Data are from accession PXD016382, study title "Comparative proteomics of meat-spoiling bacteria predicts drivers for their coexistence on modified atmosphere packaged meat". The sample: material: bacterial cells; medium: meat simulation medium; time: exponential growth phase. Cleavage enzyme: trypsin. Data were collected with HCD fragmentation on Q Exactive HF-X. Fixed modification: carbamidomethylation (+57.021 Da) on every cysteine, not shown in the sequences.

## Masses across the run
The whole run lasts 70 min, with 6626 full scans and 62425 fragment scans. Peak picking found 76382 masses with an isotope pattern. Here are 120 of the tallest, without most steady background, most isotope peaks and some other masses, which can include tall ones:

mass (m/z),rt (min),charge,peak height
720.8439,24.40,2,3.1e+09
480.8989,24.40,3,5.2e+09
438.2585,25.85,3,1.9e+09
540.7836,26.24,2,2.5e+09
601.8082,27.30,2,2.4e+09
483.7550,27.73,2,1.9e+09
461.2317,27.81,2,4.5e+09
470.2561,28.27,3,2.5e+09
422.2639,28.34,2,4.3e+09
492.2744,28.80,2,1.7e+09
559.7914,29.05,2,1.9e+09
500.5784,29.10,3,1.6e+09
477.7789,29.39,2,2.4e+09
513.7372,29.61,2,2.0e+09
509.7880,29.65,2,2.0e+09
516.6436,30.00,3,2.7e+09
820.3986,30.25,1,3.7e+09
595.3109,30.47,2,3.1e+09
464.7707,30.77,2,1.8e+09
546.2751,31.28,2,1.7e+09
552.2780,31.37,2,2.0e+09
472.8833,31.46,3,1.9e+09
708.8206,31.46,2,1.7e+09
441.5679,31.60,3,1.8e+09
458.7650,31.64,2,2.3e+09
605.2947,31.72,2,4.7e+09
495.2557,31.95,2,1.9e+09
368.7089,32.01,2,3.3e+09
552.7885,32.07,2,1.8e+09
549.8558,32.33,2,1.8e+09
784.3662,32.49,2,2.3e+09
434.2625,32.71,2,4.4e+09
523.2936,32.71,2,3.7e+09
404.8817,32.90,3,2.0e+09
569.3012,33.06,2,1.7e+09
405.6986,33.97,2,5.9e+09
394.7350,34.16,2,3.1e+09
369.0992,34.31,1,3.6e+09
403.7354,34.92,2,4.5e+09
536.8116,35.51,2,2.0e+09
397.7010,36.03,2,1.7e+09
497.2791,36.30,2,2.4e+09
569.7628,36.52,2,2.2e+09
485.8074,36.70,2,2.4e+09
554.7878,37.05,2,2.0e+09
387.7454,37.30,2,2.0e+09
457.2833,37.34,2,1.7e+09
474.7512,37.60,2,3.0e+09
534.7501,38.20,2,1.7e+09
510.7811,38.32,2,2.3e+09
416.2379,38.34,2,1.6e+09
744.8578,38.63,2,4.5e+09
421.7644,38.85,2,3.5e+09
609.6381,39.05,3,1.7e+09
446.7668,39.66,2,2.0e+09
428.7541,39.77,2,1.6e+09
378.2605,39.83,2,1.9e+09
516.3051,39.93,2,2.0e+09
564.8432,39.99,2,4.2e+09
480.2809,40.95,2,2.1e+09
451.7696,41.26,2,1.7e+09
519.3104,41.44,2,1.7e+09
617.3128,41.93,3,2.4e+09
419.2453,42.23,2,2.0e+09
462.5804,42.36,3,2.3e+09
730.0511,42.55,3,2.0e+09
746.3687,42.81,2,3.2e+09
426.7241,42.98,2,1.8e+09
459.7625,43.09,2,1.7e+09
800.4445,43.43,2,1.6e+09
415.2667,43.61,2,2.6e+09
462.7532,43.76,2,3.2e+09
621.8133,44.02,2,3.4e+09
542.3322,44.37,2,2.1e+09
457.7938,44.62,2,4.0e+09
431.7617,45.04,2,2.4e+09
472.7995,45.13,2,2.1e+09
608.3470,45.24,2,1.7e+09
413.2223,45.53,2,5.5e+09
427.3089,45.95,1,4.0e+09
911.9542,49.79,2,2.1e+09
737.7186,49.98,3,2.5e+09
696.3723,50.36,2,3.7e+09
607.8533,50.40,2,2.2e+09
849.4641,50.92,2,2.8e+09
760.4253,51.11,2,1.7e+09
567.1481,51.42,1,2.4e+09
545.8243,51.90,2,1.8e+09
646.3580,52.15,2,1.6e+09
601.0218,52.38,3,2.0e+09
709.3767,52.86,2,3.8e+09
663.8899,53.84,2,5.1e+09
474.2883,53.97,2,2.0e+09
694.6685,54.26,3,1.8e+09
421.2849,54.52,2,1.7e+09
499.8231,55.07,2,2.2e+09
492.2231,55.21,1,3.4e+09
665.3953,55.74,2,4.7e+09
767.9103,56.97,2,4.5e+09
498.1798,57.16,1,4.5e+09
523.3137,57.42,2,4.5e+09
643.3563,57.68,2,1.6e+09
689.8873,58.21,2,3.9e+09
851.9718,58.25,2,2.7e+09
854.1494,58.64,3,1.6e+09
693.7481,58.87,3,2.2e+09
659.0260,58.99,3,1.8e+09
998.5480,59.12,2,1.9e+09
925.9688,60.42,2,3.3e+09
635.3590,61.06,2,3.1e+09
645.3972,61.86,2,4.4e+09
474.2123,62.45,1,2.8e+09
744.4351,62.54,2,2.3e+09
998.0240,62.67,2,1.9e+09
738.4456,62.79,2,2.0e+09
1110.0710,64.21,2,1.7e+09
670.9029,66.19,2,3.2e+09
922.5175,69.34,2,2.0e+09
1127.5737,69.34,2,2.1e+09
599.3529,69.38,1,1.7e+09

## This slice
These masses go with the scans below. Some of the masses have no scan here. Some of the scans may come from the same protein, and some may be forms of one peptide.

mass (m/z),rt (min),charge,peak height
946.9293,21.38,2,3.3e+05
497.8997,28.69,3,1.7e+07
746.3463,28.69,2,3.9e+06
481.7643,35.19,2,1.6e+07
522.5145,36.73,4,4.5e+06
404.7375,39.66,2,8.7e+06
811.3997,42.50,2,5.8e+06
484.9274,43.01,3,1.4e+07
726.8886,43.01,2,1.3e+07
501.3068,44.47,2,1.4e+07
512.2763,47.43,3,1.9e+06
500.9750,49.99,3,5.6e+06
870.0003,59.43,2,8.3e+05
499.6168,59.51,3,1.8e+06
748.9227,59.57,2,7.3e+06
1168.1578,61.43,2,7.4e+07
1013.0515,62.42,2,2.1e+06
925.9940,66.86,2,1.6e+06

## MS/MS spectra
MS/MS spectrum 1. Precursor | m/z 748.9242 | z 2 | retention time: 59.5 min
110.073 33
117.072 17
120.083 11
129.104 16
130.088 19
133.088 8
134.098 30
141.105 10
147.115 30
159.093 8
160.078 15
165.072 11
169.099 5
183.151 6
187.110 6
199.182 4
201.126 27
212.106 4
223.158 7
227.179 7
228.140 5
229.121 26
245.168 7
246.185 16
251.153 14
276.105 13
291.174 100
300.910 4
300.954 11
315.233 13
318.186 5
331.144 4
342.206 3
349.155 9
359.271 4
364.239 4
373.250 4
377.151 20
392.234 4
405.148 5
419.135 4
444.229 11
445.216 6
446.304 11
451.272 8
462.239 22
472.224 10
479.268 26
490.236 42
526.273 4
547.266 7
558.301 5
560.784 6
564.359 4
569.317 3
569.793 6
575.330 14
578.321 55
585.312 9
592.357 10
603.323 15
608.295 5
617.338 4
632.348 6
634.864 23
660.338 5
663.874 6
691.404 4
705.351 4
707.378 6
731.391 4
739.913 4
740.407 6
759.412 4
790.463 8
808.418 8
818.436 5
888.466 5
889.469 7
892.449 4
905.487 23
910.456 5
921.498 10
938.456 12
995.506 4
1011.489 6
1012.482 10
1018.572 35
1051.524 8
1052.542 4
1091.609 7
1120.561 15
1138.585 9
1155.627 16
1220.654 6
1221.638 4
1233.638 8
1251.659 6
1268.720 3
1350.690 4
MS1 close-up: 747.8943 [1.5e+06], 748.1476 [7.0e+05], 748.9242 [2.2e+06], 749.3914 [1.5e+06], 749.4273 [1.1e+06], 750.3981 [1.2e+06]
Interpreted peaks: 147.115 y1 +K, 246.185 y2 +V, 359.271 y3 +L, 446.304 y4 +S, 790.463 y7 +CAL, 905.487 y8 +D, 1018.572 y9 +L, 1155.627 y10 +H, 578.321 y10^2, 1268.720 y11 +L, 634.864 y11^2, 691.404 y12^2 +I, 229.121 b2 +DI, 342.206 b3 +L, 479.268 b4 +H, 592.357 b5 +L, 707.378 b6 +D, 938.456 b8 +CA, 1051.524 b9 +L, 526.273 b9^2, 1138.585 b10 +S, 569.793 b10^2, 1251.659 b11 +L, 129.104 y1-H2O, 130.088 y1-NH3, 888.466 y8-NH3, 569.317 y10-H2O^2, 1120.561 b10-H2O, 560.784 b10-H2O^2, 1233.638 b11-H2O, 201.126 a2, 451.272 a4, 564.359 a5, 910.456 a8, 739.913 prec-H2O^2, 740.407 prec-NH3^2, 199.182 IL-CO internal, 223.158 LH-CO internal, 227.179 IL internal, 251.153 LH internal, 364.239 ILH internal, 110.073 immonium H
Leading candidate: DILHLDCALSLVK
ID confidence: 99%

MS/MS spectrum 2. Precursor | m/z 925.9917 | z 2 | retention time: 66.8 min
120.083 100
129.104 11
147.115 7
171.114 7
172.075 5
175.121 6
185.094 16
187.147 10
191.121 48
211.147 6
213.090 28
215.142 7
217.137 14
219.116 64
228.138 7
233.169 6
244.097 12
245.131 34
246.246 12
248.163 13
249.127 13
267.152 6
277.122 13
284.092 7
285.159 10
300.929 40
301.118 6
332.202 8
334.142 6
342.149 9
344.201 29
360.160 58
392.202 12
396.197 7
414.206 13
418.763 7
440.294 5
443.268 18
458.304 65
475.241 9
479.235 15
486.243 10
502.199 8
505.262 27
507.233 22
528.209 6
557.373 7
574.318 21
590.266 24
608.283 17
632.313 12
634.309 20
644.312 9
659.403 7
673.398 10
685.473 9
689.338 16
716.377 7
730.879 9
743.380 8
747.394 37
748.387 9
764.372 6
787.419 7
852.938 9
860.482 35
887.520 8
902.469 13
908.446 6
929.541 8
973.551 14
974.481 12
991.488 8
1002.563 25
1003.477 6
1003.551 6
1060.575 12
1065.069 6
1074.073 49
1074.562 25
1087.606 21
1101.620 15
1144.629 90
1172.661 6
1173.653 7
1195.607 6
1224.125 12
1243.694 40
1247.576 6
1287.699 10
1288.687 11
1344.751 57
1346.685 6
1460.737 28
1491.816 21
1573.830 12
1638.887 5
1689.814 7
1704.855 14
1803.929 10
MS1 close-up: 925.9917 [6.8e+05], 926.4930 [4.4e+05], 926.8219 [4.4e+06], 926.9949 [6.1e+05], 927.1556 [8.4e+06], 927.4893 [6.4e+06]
Interpreted peaks: 175.121 y1 +R, 505.262 y4 +GCL, 634.309 y5 +E, 747.394 y6 +I, 860.482 y7 +I, 973.551 y8 +L, 1087.606 y9 +N, 1144.629 y10 +G, 1243.694 y11 +V, 1344.751 y12 +T, 1491.816 y13 +F, 1638.887 y14 +F, 213.090 b2 +DP, 360.160 b3 +F, 507.233 b4 +F, 608.283 b5 +T, 764.372 b7 +VG, 991.488 b9 +NL, 342.149 b3-H2O, 590.266 b5-H2O, 689.338 b6-H2O, 974.481 b9-NH3, 185.094 a2, 479.235 a4, 172.075 GN internal, 217.137 PF-CO internal, 228.138 NL internal, 245.131 PF internal, 249.127 FT internal, 285.159 GNL internal, 392.202 PFF internal, 396.197 FFT internal, 120.083 immonium F
Leading candidate: DPFFTVGNLIIEGCLR
ID confidence: 99%
Probably co-isolated: AFIGNEPFVVMLGDDIMEDKVPLTK [z=3] - 147.115 y1, 219.116 b2, 248.163 y2, 332.202 b3, 458.304 y4, 557.373 y5, 632.313 b6, 685.473 y6, 929.541 y8, 1573.830 y14

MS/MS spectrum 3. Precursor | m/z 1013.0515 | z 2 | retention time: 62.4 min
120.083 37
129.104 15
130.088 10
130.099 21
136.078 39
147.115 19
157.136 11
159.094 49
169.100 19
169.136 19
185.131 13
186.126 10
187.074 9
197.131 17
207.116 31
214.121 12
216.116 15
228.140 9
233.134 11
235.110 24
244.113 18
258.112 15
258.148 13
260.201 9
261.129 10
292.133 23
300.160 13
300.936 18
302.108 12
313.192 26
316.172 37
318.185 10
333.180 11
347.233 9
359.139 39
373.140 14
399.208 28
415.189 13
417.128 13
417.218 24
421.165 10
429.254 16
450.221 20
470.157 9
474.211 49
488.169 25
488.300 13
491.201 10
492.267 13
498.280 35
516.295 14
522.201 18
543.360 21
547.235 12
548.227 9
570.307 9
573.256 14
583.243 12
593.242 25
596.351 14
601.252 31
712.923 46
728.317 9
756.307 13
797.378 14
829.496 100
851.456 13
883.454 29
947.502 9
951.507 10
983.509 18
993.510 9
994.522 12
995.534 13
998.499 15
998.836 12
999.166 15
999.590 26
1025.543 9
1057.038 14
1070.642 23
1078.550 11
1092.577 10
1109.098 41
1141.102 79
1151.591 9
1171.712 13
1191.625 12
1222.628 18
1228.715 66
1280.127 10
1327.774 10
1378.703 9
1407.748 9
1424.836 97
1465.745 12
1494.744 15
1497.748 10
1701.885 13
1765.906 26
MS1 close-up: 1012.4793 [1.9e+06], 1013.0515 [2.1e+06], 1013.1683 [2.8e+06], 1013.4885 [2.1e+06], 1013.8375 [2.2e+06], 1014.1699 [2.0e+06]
Interpreted peaks: 147.115 y1 +K, 260.201 y2 +L, 829.496 y7, 1070.642 y10 +AGI, 1228.715 y12 +GT, 1327.774 y13 +V, 1424.836 y14 +P, 712.923 y14^2, 185.131 b2 +AL, 300.160 b3 +D, 415.189 b4 +D, 601.252 b6 +GE, 797.378 b8 +PV, 1765.906 b18, 129.104 y1-H2O, 130.088 y1-NH3, 583.243 b6-H2O, 157.136 a2, 573.256 a6, 258.148 VGT internal, 417.128 DDGE internal, 570.307 PMLEV internal
Leading candidate: ALDDGEPVGTAGIPMLEVLK
ID confidence: 99%

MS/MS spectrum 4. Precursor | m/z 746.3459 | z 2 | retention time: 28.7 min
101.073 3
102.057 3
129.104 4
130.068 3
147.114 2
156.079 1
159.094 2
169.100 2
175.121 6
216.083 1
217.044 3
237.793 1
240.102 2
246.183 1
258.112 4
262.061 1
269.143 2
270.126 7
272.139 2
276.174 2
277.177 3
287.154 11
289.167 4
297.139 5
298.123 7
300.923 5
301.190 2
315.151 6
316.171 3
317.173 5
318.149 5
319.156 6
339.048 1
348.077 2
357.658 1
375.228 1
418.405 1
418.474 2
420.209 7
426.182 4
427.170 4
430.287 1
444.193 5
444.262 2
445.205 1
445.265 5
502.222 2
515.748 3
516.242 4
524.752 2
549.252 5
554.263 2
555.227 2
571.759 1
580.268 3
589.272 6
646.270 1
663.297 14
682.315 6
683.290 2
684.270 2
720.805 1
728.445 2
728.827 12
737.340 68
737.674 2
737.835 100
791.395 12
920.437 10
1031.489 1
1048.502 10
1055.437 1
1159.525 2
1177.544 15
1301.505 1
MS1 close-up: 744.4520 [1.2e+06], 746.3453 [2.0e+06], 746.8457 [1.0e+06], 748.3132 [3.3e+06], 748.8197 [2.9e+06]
Interpreted peaks: 175.121 y1 +R, 289.167 y2 +N, 420.209 y3 +M, 549.252 y4 +E, 663.297 y5 +N, 791.395 y6 +K, 920.437 y7 +E, 1048.502 y8 +Q, 524.752 y8^2, 1177.544 y9 +E, 589.272 y9^2, 682.315 y10^2 +W, 315.151 b2 +QW, 444.193 b3 +E, 272.139 y2-NH3, 646.270 y5-NH3, 515.748 y8-H2O^2, 516.242 y8-NH3^2, 1159.525 y9-H2O, 580.268 y9-H2O^2, 297.139 b2-H2O, 298.123 b2-NH3, 426.182 b3-H2O, 427.170 b3-NH3, 555.227 b4-NH3, 683.290 b5-H2O, 684.270 b5-NH3, 101.073 a1, 287.154 a2, 737.340 prec-H2O^2, 737.835 prec-NH3^2, 240.102 EQ-H2O internal, 258.112 EQ internal, 102.057 immonium E, 159.094 immonium W
Leading candidate: QWEQEKNEMNR
ID confidence: 99%

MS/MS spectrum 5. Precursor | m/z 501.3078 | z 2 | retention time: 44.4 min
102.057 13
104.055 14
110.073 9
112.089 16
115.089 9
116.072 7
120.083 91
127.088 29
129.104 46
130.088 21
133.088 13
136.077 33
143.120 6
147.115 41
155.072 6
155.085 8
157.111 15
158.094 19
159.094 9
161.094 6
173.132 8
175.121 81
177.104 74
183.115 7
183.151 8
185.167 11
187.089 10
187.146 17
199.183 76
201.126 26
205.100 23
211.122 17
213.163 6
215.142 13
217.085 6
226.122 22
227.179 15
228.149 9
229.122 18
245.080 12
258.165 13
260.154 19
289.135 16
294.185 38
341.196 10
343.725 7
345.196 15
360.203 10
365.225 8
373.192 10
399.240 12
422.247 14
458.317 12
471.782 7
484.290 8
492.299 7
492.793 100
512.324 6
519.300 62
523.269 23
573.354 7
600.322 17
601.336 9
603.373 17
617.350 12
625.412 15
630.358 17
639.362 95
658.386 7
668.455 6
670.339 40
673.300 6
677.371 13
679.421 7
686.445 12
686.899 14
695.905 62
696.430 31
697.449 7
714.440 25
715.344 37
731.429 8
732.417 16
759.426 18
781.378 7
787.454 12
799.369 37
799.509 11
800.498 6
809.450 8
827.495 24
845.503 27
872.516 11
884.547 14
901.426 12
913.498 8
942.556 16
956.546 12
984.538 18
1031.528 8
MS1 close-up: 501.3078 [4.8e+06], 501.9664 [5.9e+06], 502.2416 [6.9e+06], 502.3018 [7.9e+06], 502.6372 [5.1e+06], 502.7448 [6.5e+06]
Interpreted peaks: 175.121 y1 +R, 603.373 y5, 732.417 y6 +E, 845.503 y7 +L, 399.240 b3 +RLE, 512.324 b4 +I, 625.412 b5 +L, 827.495 b7 +AM, 157.111 y1-H2O, 158.094 y1-NH3, 289.135 y2-NH3, 679.421 b6-NH3, 492.299 prec-H2O^2, 492.793 prec-NH3^2, 102.057 immonium E, 104.055 immonium M, 112.089 immonium R-NH3
Leading candidate: RLEILAMR
ID confidence: 99%
Probably co-isolated: IIARPYLGTPGAFK [z=3] - 147.115 y1, 227.179 b2, 294.185 y2, 365.225 y3, 422.247 y4, 519.300 y5, 677.371 y7, 714.440 b6, 884.547 b8

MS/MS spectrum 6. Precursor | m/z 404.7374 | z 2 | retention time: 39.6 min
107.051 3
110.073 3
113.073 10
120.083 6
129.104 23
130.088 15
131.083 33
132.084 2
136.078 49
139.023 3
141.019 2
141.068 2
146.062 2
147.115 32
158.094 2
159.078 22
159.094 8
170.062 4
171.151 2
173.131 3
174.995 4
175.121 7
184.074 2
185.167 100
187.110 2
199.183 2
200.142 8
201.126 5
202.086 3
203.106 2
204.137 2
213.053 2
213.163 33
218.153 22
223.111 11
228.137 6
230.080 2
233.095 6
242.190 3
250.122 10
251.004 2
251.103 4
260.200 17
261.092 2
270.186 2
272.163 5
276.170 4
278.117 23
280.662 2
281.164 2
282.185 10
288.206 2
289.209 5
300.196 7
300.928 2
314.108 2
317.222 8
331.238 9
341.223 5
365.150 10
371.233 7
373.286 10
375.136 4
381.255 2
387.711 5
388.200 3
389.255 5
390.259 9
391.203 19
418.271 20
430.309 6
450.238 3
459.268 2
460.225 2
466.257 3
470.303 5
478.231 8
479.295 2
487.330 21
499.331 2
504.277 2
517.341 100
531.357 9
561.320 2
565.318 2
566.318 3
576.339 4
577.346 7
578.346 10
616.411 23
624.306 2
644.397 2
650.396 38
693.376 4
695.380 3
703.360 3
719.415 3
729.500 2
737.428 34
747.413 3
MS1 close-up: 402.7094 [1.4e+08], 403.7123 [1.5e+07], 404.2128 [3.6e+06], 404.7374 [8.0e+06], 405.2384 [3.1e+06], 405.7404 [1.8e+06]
Interpreted peaks: 147.115 y1 +K, 260.200 y2 +L, 373.286 y3 +L, 487.330 y4 +N, 650.396 y5 +Y, 737.428 y6 +S, 159.078 b2 +AS, 129.104 y1-H2O, 130.088 y1-NH3, 242.190 y2-H2O, 470.303 y4-NH3, 719.415 y6-H2O, 141.068 b2-H2O, 131.083 a2, 341.223 NLL internal, 365.150 SYN internal, 136.078 immonium Y
Leading candidate: ASYNLLK
ID confidence: 90%
Probably co-isolated: NYLTGLK [z=2] - 278.117 b2, 317.222 y3, 391.203 b3, 418.271 y4, 531.357 y5

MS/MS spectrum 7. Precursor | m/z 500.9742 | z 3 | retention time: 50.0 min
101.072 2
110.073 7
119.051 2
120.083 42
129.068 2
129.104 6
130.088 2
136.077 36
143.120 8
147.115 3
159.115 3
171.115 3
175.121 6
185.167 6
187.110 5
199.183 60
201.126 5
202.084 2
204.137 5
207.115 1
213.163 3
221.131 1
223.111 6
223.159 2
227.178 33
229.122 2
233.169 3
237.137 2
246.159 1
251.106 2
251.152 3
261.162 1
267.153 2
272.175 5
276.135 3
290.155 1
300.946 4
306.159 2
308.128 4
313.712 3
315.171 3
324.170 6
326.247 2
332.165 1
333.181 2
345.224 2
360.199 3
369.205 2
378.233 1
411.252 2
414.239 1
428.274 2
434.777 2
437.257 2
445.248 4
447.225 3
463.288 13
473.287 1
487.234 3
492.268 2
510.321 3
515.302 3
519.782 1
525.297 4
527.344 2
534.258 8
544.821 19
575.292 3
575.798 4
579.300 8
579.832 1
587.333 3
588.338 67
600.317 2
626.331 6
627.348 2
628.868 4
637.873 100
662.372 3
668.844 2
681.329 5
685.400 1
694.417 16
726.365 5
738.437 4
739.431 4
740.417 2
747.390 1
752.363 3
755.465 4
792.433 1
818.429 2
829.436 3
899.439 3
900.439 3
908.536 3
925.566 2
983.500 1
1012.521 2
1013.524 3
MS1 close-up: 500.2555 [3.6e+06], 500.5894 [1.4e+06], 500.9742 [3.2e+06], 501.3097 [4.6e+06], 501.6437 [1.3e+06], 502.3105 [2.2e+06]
Interpreted peaks: 175.121 y1 +R, 272.175 y2 +P, 428.274 y3 +R, 527.344 y4 +V, 313.712 y5^2 +V, 755.465 y6 +E, 378.233 y6^2, 434.777 y7^2 +I, 925.566 y8 +G, 463.288 y8^2, 544.821 y9^2 +Y, 588.338 y10^2 +S, 637.873 y11^2 +V, 694.417 y12^2 +L, 227.178 b2 +LL, 326.247 b3 +V, 411.252 y3-NH3, 510.321 y4-NH3, 738.437 y6-NH3, 908.536 y8-NH3, 628.868 y11-H2O^2, 199.183 a2, 143.120 GI-CO internal, 159.115 VS-CO internal, 171.115 GI internal, 185.167 LV-CO internal, 187.110 VS internal, 201.126 EV-CO internal, 213.163 LV internal, 229.122 EV internal, 308.128 SYG internal, 136.077 immonium Y
Leading candidate: LLVSYGIEVVRPR
ID confidence: 99%
Probably co-isolated: YSVHLFAFSNEGK [z=3] - 147.115 y1, 204.137 y2, 251.106 b2, 333.181 y3, 447.225 y4, 487.234 b4, 534.258 y5, 681.329 y6, 747.390 b6, 752.363 y7, 818.429 b7, 899.439 y8, 1012.521 y9

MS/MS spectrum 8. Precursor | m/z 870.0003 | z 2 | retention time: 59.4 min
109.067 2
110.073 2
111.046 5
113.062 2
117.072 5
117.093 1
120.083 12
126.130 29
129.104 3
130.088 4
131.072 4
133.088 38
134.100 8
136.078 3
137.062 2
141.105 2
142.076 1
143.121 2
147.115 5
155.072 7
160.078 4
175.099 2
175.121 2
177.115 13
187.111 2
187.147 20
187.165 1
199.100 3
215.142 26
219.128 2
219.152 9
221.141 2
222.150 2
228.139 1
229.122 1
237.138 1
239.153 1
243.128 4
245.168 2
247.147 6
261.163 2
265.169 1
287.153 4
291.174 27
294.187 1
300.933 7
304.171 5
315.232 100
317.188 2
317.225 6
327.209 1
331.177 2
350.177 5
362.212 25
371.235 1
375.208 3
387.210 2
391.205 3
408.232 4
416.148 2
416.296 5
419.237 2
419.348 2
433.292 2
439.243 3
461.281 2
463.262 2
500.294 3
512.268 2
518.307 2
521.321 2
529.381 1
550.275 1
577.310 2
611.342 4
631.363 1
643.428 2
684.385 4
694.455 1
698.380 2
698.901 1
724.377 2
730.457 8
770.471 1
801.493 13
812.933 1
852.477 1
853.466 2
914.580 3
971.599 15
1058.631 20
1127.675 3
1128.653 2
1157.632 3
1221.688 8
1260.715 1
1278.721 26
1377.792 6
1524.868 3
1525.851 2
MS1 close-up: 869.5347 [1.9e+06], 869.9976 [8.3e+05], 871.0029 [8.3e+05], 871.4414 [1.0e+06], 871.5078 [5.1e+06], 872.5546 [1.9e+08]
Interpreted peaks: 147.115 y1 +K, 317.225 y3 +GI, 416.296 y4 +V, 529.381 y5 +I, 643.428 y6 +N, 730.457 y7 +S, 801.493 y8 +A, 914.580 y9 +L, 971.599 y10 +G, 1058.631 y11 +S, 1221.688 y12 +Y, 1278.721 y13 +G, 1377.792 y14 +V, 1524.868 y15 +F, 215.142 b2 +TI, 362.212 b3 +F, 461.281 b4 +V, 518.307 b5 +G, 129.104 y1-H2O, 130.088 y1-NH3, 1260.715 y13-H2O, 500.294 b5-H2O, 187.147 a2, 304.171 FVG internal, 327.209 NIV internal, 120.083 immonium F, 136.078 immonium Y
Leading candidate: TIFVGYSGLASNIVGIK
ID confidence: 99%

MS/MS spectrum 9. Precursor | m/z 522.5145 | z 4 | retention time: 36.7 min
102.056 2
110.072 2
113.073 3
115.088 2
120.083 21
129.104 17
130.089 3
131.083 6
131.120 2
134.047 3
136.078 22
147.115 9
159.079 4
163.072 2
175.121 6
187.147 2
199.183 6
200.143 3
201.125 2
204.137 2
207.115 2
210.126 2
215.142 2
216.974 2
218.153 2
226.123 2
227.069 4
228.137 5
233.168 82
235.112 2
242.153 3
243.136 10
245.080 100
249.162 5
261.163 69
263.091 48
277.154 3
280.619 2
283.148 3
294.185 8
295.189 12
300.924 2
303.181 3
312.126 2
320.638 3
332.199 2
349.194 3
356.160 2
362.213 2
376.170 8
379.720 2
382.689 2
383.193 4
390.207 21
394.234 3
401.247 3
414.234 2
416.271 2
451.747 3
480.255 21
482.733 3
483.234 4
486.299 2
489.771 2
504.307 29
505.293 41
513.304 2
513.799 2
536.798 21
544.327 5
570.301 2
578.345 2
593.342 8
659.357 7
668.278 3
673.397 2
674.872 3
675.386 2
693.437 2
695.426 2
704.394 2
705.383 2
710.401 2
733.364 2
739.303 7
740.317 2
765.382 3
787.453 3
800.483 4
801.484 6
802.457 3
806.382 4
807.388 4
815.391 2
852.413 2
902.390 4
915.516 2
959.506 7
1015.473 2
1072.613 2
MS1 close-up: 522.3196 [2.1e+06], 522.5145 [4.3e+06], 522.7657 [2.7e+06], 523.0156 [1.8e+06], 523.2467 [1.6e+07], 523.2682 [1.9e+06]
Interpreted peaks: 175.121 y1 +R, 303.181 y2 +Q, 416.271 y3 +I, 544.327 y4 +Q, 659.357 y5 +D, 787.453 y6 +K, 394.234 y6^2, 451.747 y7^2 +D, 959.506 y8 +G, 480.255 y8^2, 536.798 y9^2 +I, 593.342 y10^2 +L, 674.872 y11^2 +Y, 739.303 b7, 110.072 immonium H, 136.078 immonium Y
Leading candidate: ANHNCAAYLIGDKDQIQR
ID confidence: 99%

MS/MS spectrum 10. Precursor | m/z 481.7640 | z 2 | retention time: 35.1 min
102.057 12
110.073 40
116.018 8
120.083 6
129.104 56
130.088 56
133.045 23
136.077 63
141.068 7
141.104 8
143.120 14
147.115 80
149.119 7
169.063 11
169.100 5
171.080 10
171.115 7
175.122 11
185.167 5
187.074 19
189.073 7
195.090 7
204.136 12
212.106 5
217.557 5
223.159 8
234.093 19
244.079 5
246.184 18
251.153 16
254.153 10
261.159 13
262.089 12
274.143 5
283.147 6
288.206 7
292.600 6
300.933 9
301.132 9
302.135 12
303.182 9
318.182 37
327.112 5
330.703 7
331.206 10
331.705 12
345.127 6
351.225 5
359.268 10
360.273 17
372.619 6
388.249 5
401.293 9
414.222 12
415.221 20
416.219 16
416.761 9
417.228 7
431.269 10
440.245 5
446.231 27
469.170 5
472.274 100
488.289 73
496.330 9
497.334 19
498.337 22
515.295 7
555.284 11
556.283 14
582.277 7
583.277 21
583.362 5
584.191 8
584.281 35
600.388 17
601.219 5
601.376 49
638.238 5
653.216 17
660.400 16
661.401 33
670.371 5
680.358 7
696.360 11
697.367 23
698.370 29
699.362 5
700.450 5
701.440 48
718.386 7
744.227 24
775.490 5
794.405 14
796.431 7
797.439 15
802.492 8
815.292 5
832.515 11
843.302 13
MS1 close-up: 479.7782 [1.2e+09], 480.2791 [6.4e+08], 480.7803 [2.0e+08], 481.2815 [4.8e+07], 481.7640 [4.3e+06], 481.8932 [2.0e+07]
Interpreted peaks: 175.122 y1 +R, 288.206 y2 +L, 401.293 y3 +L, 600.388 y5 +QA, 701.440 y6 +T, 351.225 y6^2, 802.492 y7 +T, 262.089 b2 +CT, 583.362 y5-NH3, 244.079 b2-H2O, 345.127 b3-H2O, 133.045 a1, 234.093 a2
Leading candidate: CTTQALLR
ID confidence: 90%

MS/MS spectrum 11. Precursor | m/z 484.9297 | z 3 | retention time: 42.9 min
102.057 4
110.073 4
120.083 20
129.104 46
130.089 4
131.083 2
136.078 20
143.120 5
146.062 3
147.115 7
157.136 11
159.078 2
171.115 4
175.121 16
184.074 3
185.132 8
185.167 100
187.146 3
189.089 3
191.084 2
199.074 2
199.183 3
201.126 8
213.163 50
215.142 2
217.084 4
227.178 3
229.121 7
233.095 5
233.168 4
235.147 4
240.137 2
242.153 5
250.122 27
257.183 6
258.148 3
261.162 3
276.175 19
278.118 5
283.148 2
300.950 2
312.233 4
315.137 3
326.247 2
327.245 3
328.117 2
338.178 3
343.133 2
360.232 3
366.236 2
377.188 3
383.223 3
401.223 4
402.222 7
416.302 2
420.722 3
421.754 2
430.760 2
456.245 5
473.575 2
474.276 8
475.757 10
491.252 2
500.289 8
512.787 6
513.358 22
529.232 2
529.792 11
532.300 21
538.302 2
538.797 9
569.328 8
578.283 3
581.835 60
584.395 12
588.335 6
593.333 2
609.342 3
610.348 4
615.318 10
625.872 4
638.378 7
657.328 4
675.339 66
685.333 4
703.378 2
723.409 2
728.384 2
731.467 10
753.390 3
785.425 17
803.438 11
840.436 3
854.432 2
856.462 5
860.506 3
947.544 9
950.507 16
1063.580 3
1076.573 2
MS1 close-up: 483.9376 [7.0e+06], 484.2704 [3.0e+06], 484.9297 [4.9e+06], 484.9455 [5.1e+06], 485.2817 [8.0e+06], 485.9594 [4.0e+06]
Interpreted peaks: 175.121 y1 +R, 416.302 y3 +LK, 513.358 y4 +P, 257.183 y4^2, 584.395 y5 +A, 731.467 y6 +F, 366.236 y6^2, 860.506 y7 +E, 430.760 y7^2, 947.544 y8 +S, 474.276 y8^2, 538.797 y9^2 +E, 588.335 y10^2 +V, 278.118 b2 +NY, 377.188 b3 +V, 421.754 y7-H2O^2, 529.792 y9-H2O^2, 250.122 a2, 102.057 immonium E, 120.083 immonium F, 136.078 immonium Y
Leading candidate: NYVESEFAPLKR
ID confidence: 99%

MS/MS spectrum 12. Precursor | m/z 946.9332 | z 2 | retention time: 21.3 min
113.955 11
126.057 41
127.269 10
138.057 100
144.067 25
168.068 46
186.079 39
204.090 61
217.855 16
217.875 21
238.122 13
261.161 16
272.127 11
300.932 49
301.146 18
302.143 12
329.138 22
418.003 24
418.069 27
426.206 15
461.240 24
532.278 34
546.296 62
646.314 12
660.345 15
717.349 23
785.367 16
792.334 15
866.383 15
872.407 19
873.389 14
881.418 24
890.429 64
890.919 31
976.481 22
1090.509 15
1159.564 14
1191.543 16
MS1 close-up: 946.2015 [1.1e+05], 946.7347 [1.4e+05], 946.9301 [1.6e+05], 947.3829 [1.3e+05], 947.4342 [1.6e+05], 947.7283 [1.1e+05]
Interpreted peaks: nothing assigned
Leading candidate: none found

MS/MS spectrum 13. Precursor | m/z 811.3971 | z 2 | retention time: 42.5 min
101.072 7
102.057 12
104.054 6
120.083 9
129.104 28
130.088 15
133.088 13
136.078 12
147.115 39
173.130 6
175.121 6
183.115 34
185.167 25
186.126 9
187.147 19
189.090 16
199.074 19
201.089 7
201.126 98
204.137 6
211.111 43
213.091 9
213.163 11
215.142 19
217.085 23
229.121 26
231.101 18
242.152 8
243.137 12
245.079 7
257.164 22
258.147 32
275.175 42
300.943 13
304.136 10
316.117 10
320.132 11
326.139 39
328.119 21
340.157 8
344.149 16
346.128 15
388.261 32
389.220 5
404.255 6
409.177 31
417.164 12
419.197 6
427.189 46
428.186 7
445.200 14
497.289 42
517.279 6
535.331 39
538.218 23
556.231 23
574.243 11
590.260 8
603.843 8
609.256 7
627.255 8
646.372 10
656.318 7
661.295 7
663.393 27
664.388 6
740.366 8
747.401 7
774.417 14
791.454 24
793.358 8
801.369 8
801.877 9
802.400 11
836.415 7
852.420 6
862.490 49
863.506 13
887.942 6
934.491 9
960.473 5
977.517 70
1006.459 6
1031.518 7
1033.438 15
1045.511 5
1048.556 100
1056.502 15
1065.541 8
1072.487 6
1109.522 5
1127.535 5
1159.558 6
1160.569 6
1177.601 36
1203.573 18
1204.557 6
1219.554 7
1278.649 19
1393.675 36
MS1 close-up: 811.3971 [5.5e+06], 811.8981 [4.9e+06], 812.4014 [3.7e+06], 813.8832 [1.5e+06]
Interpreted peaks: 147.115 y1 +K, 275.175 y2 +Q, 388.261 y3 +I, 535.331 y4 +F, 663.393 y5 +Q, 791.454 y6 +Q, 862.490 y7 +A, 977.517 y8 +D, 1048.556 y9 +A, 1177.601 y10 +E, 1278.649 y11 +T, 1393.675 y12 +D, 229.121 b2 +EV, 344.149 b3 +D, 445.200 b4 +T, 574.243 b5 +E, 129.104 y1-H2O, 130.088 y1-NH3, 257.164 y2-H2O, 258.147 y2-NH3, 1160.569 y10-NH3, 211.111 b2-H2O, 326.139 b3-H2O, 427.189 b4-H2O, 556.231 b5-H2O, 102.057 a1, 201.126 a2, 802.400 prec-H2O^2, 189.090 DT-CO internal, 199.074 DT-H2O internal, 201.089 EA internal, 213.091 TE-H2O internal, 217.085 DT internal, 231.101 TE internal, 242.152 IQ internal, 316.117 EAD internal, 328.119 DTE-H2O internal, 346.128 DTE internal, 389.220 QFI internal, 417.164 DTEA internal, 101.072 immonium Q, 120.083 immonium F
Leading candidate: EVDTEADAQQFIQK
ID confidence: 99%

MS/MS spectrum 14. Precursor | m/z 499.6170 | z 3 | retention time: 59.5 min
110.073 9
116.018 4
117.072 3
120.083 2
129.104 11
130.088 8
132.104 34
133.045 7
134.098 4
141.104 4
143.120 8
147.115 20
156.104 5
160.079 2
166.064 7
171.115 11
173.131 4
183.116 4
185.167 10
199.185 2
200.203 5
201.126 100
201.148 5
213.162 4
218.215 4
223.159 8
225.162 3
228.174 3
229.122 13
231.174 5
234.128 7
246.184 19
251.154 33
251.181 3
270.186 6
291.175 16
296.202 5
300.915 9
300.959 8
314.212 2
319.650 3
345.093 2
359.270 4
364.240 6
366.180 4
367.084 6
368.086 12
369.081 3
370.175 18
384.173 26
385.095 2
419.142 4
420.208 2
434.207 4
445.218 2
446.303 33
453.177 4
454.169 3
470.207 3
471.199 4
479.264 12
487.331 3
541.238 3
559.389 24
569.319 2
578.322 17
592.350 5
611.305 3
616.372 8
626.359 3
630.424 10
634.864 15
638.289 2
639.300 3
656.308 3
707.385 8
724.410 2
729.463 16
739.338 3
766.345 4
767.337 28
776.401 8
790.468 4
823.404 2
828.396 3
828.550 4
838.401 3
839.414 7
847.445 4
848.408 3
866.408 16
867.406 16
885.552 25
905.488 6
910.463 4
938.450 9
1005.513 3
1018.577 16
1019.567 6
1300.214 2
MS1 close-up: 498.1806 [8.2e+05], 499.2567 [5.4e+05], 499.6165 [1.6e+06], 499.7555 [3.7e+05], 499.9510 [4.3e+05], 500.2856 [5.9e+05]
Same neutral mass as scan 1, in a different charge state and at about the same time. Recurring here: that scan's y2, y3, y4, y7, y8, y9, y10^2 and y11^2.
Interpreted peaks: 147.115 y1 +K, 246.184 y2 +V, 359.270 y3 +L, 446.303 y4 +S, 559.389 y5 +L, 630.424 y6 +A, 790.468 y7 +C, 905.488 y8 +D, 1018.577 y9 +L, 578.322 y10^2 +H, 634.864 y11^2 +L, 229.122 b2 +DI, 479.264 b4 +LH, 592.350 b5 +L, 707.385 b6 +D, 867.406 b7 +C, 434.207 b7^2, 938.450 b8 +A, 129.104 y1-H2O, 130.088 y1-NH3, 228.174 y2-H2O, 569.319 y10-H2O^2, 626.359 y11-NH3^2, 201.126 a2, 314.212 a3, 839.414 a7, 910.463 a8, 185.167 LV-CO internal, 213.162 LV internal, 223.159 LH-CO internal, 251.154 LH internal, 364.240 ILH internal, 366.180 HLD internal, 110.073 immonium H, 133.045 immonium C(cam)
Leading candidate: DILHLDCALSLVK
ID confidence: 99%

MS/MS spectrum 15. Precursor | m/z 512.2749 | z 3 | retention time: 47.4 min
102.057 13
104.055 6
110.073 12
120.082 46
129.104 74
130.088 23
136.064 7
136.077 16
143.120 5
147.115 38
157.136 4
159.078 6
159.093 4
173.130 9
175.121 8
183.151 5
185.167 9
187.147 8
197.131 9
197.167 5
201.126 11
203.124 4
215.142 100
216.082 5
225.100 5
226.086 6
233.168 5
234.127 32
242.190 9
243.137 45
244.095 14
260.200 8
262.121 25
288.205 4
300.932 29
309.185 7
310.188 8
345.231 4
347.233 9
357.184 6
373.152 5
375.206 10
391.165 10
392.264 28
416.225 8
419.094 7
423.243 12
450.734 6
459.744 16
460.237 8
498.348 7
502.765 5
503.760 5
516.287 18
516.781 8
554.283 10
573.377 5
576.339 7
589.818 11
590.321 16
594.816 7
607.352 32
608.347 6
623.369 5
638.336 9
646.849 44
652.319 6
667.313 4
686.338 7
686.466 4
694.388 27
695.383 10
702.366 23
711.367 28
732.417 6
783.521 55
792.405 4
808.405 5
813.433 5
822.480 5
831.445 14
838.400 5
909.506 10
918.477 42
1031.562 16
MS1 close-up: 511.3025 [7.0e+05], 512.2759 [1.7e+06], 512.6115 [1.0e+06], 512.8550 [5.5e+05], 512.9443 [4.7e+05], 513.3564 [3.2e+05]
Interpreted peaks: 147.115 y1 +K, 260.200 y2 +I, 347.233 y3 +S, 607.352 y5 +PY, 694.388 y6 +S, 831.445 y7 +H, 416.225 y7^2, 918.477 y8 +S, 459.744 y8^2, 1031.562 y9 +L, 516.287 y9^2, 589.818 y10^2 +F, 646.849 y11^2 +N, 711.367 y12^2 +E, 243.137 b2 +LE, 357.184 b3 +N, 129.104 y1-H2O, 130.088 y1-NH3, 242.190 y2-H2O, 590.321 y5-NH3, 813.433 y7-H2O, 450.734 y8-H2O^2, 638.336 y11-NH3^2, 702.366 y12-H2O^2, 686.338 b12-NH3^2, 215.142 a2, 173.130 LS-CO internal, 201.126 LS internal, 225.100 SH internal, 226.086 EN-H2O internal, 234.127 NF-CO internal, 244.095 EN internal, 262.121 NF internal, 373.152 ENF-H2O internal, 375.206 NFL internal, 391.165 ENF internal, 102.057 immonium E, 110.073 immonium H, 120.082 immonium F, 136.077 immonium Y
Leading candidate: LENFLSHSPYSIK
ID confidence: 99%

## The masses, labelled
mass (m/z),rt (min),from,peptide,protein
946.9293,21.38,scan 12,not assigned,-
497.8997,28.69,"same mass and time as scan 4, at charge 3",QWEQEKNEMNR,Arginine deiminase family protein (A0AAW9K1S5)
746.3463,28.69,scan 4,QWEQEKNEMNR,Arginine deiminase family protein (A0AAW9K1S5)
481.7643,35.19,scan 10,CTTQALLR,Arginine deiminase family protein (A0AAW9K1S5)
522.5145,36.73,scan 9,ANHNCAAYLIGDKDQIQR,YigZ family protein (A0AAW9K1X8)
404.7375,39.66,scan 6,ASYNLLK,-
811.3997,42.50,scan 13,EVDTEADAQQFIQK,YigZ family protein (A0AAW9K1X8)
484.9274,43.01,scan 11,NYVESEFAPLKR,Arginine deiminase family protein (A0AAW9K1S5)
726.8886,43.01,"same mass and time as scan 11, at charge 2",NYVESEFAPLKR,Arginine deiminase family protein (A0AAW9K1S5)
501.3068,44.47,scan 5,RLEILAMR,Arginine deiminase family protein (A0AAW9K1S5)
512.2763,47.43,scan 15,LENFLSHSPYSIK,YigZ family protein (A0AAW9K1X8)
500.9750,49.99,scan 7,LLVSYGIEVVRPR,Arginine deiminase family protein (A0AAW9K1S5)
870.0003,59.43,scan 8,TIFVGYSGLASNIVGIK,Arginine deiminase family protein (A0AAW9K1S5)
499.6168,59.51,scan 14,DILHLDCALSLVK,Arginine deiminase family protein (A0AAW9K1S5)
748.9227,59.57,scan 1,DILHLDCALSLVK,Arginine deiminase family protein (A0AAW9K1S5)
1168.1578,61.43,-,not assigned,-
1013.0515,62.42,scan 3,ALDDGEPVGTAGIPMLEVLK,YigZ family protein (A0AAW9K1X8)
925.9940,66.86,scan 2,DPFFTVGNLIIEGCLR,Arginine deiminase family protein (A0AAW9K1S5)

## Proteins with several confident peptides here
- Scans 1, 2, 4, 5, 7, 8, 10, 11 and 14: 8 peptides of Arginine deiminase family protein (RAK27_03465, A0AAW9K1S5). These scans cover residues 4-15, 65-88, 112-127, 132-139, 184-200, 221-233 and 317-324 of its 328 residues.
- Scans 3, 9, 13 and 15: 4 peptides of YigZ family protein (RAK27_08940, A0AAW9K1X8). These scans cover residues 31-44, 52-89 and 152-164 of its 216 residues.